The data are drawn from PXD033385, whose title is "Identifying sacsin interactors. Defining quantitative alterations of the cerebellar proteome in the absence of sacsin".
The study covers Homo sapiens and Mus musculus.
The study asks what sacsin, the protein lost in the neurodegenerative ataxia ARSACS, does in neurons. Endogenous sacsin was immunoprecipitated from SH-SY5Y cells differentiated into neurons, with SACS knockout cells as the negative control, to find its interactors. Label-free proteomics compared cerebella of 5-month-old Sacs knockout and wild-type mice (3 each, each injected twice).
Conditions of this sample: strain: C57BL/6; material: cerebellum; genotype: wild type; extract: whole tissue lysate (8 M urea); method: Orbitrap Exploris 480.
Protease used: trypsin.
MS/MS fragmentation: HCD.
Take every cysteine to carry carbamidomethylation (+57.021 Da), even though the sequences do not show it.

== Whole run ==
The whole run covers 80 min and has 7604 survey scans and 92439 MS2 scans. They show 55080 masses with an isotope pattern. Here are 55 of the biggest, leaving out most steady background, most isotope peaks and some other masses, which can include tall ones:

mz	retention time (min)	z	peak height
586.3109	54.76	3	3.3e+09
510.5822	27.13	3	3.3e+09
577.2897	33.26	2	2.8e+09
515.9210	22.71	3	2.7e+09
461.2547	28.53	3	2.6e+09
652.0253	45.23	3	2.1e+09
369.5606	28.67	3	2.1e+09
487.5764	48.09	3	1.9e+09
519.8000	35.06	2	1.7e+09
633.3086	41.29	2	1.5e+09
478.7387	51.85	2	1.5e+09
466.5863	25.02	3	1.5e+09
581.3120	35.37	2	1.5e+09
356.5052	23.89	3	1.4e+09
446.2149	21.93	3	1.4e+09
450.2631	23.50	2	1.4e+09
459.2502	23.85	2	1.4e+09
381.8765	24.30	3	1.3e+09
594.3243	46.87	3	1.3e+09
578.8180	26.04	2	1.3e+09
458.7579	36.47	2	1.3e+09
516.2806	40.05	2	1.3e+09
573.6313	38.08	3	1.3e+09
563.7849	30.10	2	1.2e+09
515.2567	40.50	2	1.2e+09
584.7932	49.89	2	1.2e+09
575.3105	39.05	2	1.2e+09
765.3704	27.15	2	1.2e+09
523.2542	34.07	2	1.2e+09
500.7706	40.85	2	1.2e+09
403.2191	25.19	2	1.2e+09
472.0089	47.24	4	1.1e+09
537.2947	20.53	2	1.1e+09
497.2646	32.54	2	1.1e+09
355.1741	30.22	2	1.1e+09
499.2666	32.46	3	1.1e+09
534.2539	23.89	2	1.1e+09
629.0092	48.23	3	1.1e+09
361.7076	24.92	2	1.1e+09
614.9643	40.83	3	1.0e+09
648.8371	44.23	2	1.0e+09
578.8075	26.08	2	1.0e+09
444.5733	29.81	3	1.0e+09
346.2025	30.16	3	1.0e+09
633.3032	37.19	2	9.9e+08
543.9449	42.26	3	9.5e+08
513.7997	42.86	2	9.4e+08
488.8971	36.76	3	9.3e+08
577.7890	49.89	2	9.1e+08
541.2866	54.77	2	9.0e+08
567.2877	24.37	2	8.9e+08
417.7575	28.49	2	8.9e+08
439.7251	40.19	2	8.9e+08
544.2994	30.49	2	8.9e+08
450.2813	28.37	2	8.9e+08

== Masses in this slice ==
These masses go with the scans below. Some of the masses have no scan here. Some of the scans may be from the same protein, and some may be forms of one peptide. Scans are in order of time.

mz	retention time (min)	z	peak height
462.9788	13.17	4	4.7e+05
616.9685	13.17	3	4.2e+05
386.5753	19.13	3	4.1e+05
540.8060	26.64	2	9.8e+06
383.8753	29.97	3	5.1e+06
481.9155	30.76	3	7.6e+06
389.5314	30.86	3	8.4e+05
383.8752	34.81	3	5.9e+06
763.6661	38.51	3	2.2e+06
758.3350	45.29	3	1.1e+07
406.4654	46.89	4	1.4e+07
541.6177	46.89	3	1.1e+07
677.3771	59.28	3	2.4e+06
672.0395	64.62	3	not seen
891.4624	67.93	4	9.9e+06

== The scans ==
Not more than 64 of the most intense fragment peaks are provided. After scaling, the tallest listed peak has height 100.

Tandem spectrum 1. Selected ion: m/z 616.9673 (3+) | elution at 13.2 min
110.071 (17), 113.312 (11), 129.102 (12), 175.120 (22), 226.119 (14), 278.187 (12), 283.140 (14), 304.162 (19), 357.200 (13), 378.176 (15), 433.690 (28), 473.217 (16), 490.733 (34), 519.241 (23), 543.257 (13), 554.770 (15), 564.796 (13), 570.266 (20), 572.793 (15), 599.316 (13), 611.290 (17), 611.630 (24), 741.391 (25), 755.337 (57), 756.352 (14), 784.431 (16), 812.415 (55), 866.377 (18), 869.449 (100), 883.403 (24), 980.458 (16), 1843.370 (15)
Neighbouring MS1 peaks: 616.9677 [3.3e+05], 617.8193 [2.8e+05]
Ranking: {"LAEREAAAGPQGQHEER": "very strong"}
From: Microtubule-associated protein 1S (Map1s, Q8C052)
Peak identities: 110.071 = immonium H; 175.120 = y1; 226.119 = int(PQ); 283.140 = int(GPQ); 304.162 = y2; 378.176 = y6++; 433.690 = y7-NH3++; 490.733 = y8++; 519.241 = y9++; 554.770 = y10++; 570.266 = y4; 599.316 = b5; 611.290 = precursor-NH3+++; 611.630 = precursor-NH3+++ isotope; 741.391 = b7; 755.337 = y6; 784.431 = a8; 812.415 = b8; 866.377 = y7-NH3; 869.449 = b9; 883.403 = y7; 980.458 = y8

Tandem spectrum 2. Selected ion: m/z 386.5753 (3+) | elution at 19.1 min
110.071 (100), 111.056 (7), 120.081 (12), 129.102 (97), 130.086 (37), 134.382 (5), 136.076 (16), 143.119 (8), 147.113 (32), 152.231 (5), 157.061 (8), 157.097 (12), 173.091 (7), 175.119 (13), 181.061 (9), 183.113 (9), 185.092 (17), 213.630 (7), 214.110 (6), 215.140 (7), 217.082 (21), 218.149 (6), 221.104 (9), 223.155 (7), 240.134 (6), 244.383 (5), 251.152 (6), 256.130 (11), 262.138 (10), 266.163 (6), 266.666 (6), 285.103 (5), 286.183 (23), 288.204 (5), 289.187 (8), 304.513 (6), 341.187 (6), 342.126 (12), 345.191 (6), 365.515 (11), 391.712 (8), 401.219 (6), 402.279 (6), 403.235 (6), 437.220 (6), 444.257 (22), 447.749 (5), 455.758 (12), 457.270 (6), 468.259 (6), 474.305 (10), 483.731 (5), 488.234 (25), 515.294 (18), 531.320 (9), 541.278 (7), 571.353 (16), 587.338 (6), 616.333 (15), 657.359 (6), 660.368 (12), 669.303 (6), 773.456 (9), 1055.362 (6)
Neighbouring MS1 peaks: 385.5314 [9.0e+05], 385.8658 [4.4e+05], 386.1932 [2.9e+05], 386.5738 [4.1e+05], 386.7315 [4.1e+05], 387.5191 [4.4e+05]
Ranking: no reliable match

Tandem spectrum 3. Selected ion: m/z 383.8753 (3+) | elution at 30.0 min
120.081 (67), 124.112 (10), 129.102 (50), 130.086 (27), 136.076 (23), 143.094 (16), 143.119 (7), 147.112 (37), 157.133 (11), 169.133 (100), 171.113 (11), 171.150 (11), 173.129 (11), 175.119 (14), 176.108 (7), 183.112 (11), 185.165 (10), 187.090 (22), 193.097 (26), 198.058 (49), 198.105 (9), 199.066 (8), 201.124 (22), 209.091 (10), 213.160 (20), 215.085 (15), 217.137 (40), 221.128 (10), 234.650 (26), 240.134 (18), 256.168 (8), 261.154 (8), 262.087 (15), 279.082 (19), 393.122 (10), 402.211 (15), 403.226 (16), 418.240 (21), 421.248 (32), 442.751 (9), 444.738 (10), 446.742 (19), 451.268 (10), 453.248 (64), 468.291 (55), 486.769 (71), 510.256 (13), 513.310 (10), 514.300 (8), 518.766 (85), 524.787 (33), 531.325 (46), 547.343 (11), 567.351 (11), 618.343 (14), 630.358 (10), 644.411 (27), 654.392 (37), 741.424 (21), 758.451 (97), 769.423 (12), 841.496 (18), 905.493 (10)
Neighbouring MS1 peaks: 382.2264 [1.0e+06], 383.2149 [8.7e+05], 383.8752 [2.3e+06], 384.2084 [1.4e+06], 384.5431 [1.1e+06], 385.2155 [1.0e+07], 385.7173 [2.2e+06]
Ranking: {"LMM(ox)NLLRDK": "very strong"}
From: Calcium-binding protein 39 (Cab39, Q06138) (or a close relative)
Peak identities: 129.102 = y1-H2O; 130.086 = y1-NH3; 147.112 = y1; 217.137 = a2; 393.122 = int(MM(ox)N); 418.240 = y3; 421.248 = y7-CH4SO++; 444.738 = b7++; 453.248 = y7++; 486.769 = y8-CH4SO++; 510.256 = y8-NH3++; 513.310 = y4-H2O; 514.300 = y4-NH3; 518.766 = y8++; 531.325 = y4; 644.411 = y5; 741.424 = y6-NH3; 758.451 = y6; 905.493 = y7

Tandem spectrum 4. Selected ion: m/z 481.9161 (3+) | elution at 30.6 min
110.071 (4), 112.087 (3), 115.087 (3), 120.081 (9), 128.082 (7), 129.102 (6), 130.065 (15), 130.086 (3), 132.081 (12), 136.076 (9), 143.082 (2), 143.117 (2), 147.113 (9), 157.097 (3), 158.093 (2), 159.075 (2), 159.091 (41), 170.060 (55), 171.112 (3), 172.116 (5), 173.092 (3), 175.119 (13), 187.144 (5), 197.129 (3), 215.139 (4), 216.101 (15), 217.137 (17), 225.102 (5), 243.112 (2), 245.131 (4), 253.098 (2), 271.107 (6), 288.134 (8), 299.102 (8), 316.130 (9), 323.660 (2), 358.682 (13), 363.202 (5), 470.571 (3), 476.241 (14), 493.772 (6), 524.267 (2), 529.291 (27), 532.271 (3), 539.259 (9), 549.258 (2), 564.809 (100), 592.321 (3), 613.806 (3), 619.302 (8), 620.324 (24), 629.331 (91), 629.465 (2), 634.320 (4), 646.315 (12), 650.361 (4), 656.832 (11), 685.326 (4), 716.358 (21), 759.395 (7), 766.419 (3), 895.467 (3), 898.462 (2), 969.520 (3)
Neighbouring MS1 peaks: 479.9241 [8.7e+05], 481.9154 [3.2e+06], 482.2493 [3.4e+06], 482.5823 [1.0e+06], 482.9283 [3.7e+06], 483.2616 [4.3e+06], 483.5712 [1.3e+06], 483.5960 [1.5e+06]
Ranking: {"WEAAARLPGESTR": "very strong"}
From: Epimerase family protein SDR39U1 (Sdr39u1, Q5M8N4)
Peak identities: 112.087 = immonium R-NH3; 115.087 = int(AA-CO); 143.082 = int(AA); 158.093 = y1-NH3; 159.091 = immonium W; 175.119 = y1; 288.134 = a2; 316.130 = b2; 323.660 = y6++; 363.202 = y3; 476.241 = precursor-NH3+++; 493.772 = y9++; 529.291 = y10++; 532.271 = b10-H2O++; 549.258 = y5; 564.809 = y11++; 620.324 = y12-H2O++; 629.331 = y12++; 646.315 = y6; 759.395 = y7; 969.520 = y9-NH3

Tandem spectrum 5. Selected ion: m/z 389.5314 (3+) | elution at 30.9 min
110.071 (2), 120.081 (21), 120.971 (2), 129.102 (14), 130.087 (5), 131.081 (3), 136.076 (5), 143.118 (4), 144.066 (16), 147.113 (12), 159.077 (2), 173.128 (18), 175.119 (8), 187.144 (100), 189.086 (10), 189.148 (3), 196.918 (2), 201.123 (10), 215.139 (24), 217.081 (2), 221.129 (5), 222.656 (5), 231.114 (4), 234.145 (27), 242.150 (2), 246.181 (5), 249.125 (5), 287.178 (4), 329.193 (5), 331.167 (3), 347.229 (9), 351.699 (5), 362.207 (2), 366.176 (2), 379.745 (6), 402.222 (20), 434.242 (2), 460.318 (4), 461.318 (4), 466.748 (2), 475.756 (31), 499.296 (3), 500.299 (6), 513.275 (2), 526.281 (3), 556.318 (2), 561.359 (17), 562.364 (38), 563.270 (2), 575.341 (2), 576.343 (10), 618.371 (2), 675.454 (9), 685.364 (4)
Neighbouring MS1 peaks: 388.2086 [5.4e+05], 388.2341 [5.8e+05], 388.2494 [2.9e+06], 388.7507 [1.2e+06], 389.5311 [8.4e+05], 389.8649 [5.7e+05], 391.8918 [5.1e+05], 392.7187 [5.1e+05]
Ranking: {"DTFTEELRR": "very strong"}
From: Ncbp2 antisense 2 (head to head) (Ncbp2as2, A0A0J9YTR2)
Peak identities: 120.081 = immonium F; 175.119 = y1; 189.086 = a2; 217.081 = b2; 222.656 = y3++; 287.178 = y4++; 351.699 = y5++; 402.222 = y6++; 466.748 = y7-H2O++; 475.756 = y7++; 526.281 = y8++; 556.318 = y4-NH3; 685.364 = y5-NH3

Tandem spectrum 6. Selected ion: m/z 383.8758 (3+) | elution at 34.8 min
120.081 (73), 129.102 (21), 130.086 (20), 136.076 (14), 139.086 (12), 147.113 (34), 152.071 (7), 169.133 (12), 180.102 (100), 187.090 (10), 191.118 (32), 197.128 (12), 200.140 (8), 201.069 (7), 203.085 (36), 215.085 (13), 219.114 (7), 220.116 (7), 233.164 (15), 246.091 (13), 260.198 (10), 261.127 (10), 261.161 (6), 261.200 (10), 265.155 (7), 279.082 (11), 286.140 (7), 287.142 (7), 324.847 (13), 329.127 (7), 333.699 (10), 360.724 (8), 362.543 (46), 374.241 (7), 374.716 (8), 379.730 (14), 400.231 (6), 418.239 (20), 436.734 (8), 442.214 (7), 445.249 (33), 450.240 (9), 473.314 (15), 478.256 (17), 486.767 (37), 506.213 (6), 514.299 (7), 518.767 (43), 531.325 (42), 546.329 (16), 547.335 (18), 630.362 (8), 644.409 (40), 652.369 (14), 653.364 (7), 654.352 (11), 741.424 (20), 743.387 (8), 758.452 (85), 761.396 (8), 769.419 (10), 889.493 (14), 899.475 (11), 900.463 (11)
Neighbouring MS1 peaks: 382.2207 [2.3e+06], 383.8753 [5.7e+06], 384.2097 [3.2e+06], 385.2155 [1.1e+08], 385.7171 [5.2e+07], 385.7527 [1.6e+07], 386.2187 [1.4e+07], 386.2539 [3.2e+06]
The same precursor as scan 3, but 5 min later. A modification may sit on another residue here, which would move the fragments between the two sites. Recurring here: scan 3's y1, y3, y4, y5, y6 and y8++.
Ranking: {"LM(ox)MNLLRDK": "very strong"}
From: Calcium-binding protein 39 (Cab39, Q06138) (or a close relative)
Peak identities: 129.102 = y1-H2O; 130.086 = y1-NH3; 147.113 = y1; 197.128 = b2-CH4SO; 261.127 = b2; 362.543 = precursor-CH4SO+++; 379.730 = y6++; 400.231 = y3-H2O; 418.239 = y3; 436.734 = y7-NH3++; 442.214 = b4-CH4SO; 445.249 = y7++; 486.767 = y8-CH4SO++; 506.213 = b4; 514.299 = y4-NH3; 518.767 = y8++; 531.325 = y4; 644.409 = y5; 741.424 = y6-NH3; 758.452 = y6; 889.493 = y7

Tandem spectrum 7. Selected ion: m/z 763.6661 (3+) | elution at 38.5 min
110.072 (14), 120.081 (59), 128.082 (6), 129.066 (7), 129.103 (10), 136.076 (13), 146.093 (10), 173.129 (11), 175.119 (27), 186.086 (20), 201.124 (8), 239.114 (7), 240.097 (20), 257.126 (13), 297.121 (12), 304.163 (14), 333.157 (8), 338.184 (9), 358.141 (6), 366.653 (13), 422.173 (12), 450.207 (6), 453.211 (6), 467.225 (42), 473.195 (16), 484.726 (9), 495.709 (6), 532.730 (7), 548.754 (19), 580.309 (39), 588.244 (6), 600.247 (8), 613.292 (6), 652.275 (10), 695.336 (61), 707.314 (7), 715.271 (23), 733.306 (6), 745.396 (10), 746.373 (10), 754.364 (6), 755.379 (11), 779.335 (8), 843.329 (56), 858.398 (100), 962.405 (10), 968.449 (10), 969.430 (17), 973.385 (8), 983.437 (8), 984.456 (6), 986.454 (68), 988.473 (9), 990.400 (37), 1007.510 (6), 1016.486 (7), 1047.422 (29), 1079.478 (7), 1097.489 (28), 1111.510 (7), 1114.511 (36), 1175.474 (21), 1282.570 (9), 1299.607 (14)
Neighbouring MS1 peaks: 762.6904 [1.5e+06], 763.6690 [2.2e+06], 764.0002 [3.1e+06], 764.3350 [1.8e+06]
Ranking: {"TVHDM(ox)DQFGQQQYDIYER": "very strong"}
From: Plakophilin-4 (Pkp4, Q68FH0)
Peak identities: 110.072 = immonium H; 120.081 = immonium F; 136.076 = immonium Y; 173.129 = a2; 175.119 = y1; 186.086 = int(GQ); 201.124 = b2; 257.126 = int(QQ); 304.163 = y2; 333.157 = int(QFG); 338.184 = b3; 358.141 = b6++; 422.173 = b7++; 450.207 = y3-NH3; 453.211 = b4; 467.225 = y3; 484.726 = y7-H2O++; 495.709 = b8++; 548.754 = y8-H2O++; 580.309 = y4; 588.244 = b10++; 600.247 = b5; 652.275 = b11++; 695.336 = y5; 715.271 = b6; 779.335 = b7-CH4SO; 843.329 = b7; 858.398 = y6; 962.405 = a8; 968.449 = y7-H2O; 969.430 = y7-NH3; 973.385 = b8-NH3; 986.454 = y7; 990.400 = b8; 1047.422 = b9; 1097.489 = y8-NH3; 1114.511 = y8; 1175.474 = b10; 1282.570 = y10-NH3; 1299.607 = y10

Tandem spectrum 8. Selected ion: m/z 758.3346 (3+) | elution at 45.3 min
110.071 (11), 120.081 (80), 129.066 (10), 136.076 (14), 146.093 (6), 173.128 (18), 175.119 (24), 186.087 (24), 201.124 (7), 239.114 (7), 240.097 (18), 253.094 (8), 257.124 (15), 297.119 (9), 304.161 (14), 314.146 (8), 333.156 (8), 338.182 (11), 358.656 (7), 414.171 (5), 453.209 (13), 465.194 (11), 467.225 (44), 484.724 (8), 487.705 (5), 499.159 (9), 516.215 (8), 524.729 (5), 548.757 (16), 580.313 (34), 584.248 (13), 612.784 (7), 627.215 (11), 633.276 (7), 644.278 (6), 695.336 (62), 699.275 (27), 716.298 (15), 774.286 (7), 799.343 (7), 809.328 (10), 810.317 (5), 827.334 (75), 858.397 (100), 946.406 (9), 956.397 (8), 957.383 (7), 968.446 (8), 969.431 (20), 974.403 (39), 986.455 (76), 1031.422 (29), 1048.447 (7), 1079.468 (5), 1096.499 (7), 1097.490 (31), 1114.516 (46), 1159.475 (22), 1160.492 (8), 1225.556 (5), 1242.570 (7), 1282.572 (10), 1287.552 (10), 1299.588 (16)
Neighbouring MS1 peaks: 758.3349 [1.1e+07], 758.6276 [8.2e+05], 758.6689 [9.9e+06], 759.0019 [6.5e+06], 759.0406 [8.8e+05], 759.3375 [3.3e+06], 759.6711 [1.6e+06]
Relative to scan 7, the neutral mass is about 15.99 Da lighter. Shared peaks include that scan's y2, y3, y4, y5, y6, y7, y8 and y10. Shifted by that mass, divided by the ion's charge: scan 7's b5 to 584.248, b6 to 699.275, b7 to 827.334, b7++ to 414.171, b8 to 974.403.
Ranking: {"TVHDMDQFGQQQYDIYER": "very strong"}
From: Plakophilin-4 (Pkp4, Q68FH0)
Peak identities: 110.071 = immonium H; 120.081 = immonium F; 136.076 = immonium Y; 173.128 = a2; 175.119 = y1; 186.087 = int(GQ); 201.124 = b2; 253.094 = int(HD); 257.124 = int(QQ); 304.161 = y2; 314.146 = int(GQQ); 333.156 = int(QFG); 338.182 = b3; 414.171 = b7++; 453.209 = b4; 467.225 = y3; 484.724 = y7-H2O++; 487.705 = b8++; 499.159 = int(HDMD); 516.215 = b9++; 548.757 = y8-H2O++; 580.313 = y4; 584.248 = b5; 612.784 = y9-H2O++; 644.278 = b11++; 695.336 = y5; 699.275 = b6; 799.343 = a7; 809.328 = b7-H2O; 827.334 = b7; 858.397 = y6; 946.406 = a8; 956.397 = b8-H2O; 957.383 = b8-NH3; 968.446 = y7-H2O; 969.431 = y7-NH3; 974.403 = b8; 986.455 = y7; 1031.422 = b9; 1096.499 = y8-H2O; 1097.490 = y8-NH3; 1114.516 = y8; 1159.475 = b10; 1225.556 = y9-NH3; 1242.570 = y9; 1282.572 = y10-NH3; 1287.552 = b11; 1299.588 = y10

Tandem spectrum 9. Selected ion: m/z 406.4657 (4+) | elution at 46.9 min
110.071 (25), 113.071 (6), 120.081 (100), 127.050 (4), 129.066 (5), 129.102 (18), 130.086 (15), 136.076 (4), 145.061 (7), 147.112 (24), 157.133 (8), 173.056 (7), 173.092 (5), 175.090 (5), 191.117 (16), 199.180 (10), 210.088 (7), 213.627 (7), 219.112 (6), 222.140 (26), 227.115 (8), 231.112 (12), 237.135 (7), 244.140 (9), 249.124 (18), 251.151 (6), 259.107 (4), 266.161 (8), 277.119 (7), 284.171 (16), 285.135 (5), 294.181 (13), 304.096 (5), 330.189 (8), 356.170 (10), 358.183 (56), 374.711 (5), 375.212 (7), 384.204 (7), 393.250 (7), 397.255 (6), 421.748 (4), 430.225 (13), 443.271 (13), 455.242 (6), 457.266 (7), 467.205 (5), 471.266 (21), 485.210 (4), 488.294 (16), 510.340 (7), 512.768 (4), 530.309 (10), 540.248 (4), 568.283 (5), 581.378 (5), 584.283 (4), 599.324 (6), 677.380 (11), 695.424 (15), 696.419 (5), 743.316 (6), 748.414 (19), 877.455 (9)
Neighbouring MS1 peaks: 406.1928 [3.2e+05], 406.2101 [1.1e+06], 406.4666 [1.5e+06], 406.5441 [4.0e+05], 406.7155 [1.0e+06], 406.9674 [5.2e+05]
Ranking: {"SRNIQFEAFHVFK": "very strong"}
From: Calcium-binding protein 39 (Cab39, Q06138)
Peak identities: 110.071 = immonium H; 120.081 = immonium F; 129.102 = y1-H2O; 130.086 = y1-NH3; 147.112 = y1; 191.117 = int(AF-CO); 219.112 = int(AF); 227.115 = b2-NH3; 237.135 = int(HV); 244.140 = b2; 249.124 = int(FE-CO); 259.107 = int(FE-H2O); 277.119 = int(FE); 285.135 = int(FH); 294.181 = y2; 330.189 = a3; 356.170 = int(AFH); 358.183 = b3; 374.711 = y6++; 384.204 = int(FHV); 393.250 = y3; 430.225 = y7-H2O++; 443.271 = a4; 455.242 = int(AFHV); 471.266 = b4; 485.210 = int(EAFH); 512.768 = y8++; 530.309 = y4; 568.283 = y9-NH3++; 599.324 = b5; 677.380 = y5; 748.414 = y6; 877.455 = y7
Looks chimeric with: DGMAFNALIHK (3+), giving 173.056 = b2; 284.171 = y2; 304.096 = b3; 397.255 = y3; 510.340 = y4; 581.378 = y5; 695.424 = y6

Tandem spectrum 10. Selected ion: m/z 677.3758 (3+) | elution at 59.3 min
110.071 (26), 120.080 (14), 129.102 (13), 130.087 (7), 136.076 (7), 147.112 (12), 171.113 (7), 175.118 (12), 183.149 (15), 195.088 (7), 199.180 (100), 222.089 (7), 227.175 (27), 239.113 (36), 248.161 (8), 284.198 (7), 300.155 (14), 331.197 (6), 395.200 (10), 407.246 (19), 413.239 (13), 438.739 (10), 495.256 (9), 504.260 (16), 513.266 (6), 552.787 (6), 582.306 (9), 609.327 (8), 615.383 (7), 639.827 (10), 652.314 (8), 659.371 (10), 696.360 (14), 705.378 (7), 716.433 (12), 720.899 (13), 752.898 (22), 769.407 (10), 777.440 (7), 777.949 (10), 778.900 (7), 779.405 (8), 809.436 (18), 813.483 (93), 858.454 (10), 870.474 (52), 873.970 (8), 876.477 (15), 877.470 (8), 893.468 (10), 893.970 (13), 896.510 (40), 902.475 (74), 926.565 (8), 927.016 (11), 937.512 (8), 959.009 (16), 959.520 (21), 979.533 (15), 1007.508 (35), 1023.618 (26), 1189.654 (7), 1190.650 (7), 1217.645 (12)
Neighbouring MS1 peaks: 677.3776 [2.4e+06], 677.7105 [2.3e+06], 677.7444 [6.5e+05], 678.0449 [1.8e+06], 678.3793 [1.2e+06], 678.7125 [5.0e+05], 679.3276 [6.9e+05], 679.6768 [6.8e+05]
Ranking: {"LLGELLLDRHNFTIM(ox)TK": "moderate", "LLGELILDRHNFTIM(ox)TK": "very weak"}
From: Calcium-binding protein 39 (Cab39, Q06138) (or a close relative)
Peak identities, assuming the first: 110.071 = immonium H; 120.080 = immonium F; 129.102 = y1-H2O; 130.087 = y1-NH3; 147.112 = y1; 171.113 = int(LG); 199.180 = a2; 227.175 = b2; 248.161 = y2; 284.198 = b3; 300.155 = int(LGE); 331.197 = y3-CH4SO; 395.200 = y3; 413.239 = b4; 495.256 = y8-H2O++; 504.260 = y8++; 582.306 = y9++; 609.327 = y5; 639.827 = y10++; 696.360 = y11++; 720.899 = y12-CH4SO++; 752.898 = y12++; 777.440 = y13-CH4SO++; 809.436 = y13++; 870.474 = y15-CH4SO++; 873.970 = y14++; 893.468 = y15-H2O++; 893.970 = y15-NH3++; 902.475 = y15++; 927.016 = y16-CH4SO++; 959.009 = y16++; 1007.508 = y8; 1023.618 = b9

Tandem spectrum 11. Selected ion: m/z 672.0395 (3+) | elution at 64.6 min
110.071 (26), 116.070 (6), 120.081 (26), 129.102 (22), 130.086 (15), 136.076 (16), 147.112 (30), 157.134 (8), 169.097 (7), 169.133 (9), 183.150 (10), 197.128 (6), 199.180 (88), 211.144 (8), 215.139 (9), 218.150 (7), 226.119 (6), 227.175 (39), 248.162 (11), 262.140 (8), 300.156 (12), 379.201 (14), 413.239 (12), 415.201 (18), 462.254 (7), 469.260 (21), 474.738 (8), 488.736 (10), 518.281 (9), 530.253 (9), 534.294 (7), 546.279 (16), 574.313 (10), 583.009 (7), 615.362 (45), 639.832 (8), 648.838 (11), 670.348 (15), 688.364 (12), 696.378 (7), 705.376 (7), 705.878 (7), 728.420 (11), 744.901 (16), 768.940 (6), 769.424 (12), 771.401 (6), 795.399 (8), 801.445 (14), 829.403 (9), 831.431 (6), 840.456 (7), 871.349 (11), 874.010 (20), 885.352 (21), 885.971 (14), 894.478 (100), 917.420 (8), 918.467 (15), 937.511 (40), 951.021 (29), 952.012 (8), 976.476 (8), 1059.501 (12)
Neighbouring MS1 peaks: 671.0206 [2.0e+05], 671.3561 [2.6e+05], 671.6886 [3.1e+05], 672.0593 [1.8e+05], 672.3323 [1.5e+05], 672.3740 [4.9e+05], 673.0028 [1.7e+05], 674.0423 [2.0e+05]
Ranking: {"LLGELLLDRHNFTIMTK": "moderate", "LLGELILDRHNFTIMTK": "very weak"}
From: Calcium-binding protein 39 (Cab39, Q06138) (or a close relative)
Peak identities, assuming the first: 110.071 = immonium H; 116.070 = y2-NH3++; 120.081 = immonium F; 129.102 = y1-H2O; 130.086 = y1-NH3; 147.112 = y1; 197.128 = int(TI-H2O); 199.180 = a2; 215.139 = int(TI); 227.175 = b2; 248.162 = y2; 300.156 = int(LGE); 379.201 = y3; 413.239 = b4; 574.313 = y9++; 688.364 = y11++; 744.901 = y12++; 801.445 = y13++; 885.971 = y15-NH3++; 894.478 = y15++; 951.021 = y16++

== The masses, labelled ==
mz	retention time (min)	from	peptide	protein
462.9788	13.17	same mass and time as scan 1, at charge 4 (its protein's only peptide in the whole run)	LAEREAAAGPQGQHEER	Map1s (rests on one peptide)
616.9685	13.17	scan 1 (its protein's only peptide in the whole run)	LAEREAAAGPQGQHEER	Map1s (rests on one peptide)
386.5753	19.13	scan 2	unlabelled	-
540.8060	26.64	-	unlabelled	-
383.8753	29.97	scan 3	LMM(ox)NLLRDK	Cab39 (or a close relative)
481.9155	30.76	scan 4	WEAAARLPGESTR	Sdr39u1
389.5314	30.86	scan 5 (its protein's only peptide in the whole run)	DTFTEELRR	Ncbp2as2 (rests on one peptide)
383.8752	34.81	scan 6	LM(ox)MNLLRDK	Cab39 (or a close relative)
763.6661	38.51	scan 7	TVHDM(ox)DQFGQQQYDIYER	Pkp4
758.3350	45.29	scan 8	TVHDMDQFGQQQYDIYER	Pkp4
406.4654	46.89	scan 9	SRNIQFEAFHVFK	Cab39
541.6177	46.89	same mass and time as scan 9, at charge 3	SRNIQFEAFHVFK	Cab39
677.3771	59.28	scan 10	LLGELLLDRHNFTIM(ox)TK (I or L uncertain)	Cab39 (or a close relative)
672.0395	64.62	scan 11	LLGELLLDRHNFTIMTK (I or L uncertain)	Cab39 (or a close relative)
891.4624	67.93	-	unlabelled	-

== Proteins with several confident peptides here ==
- Scans 3, 6, 9, 10 and 11: 3 peptides of Calcium-binding protein 39 (Cab39, Q06138). These scans cover residues 232-248 and 258-279 of its 341 residues. 2 of the peptides could also come from a close relative.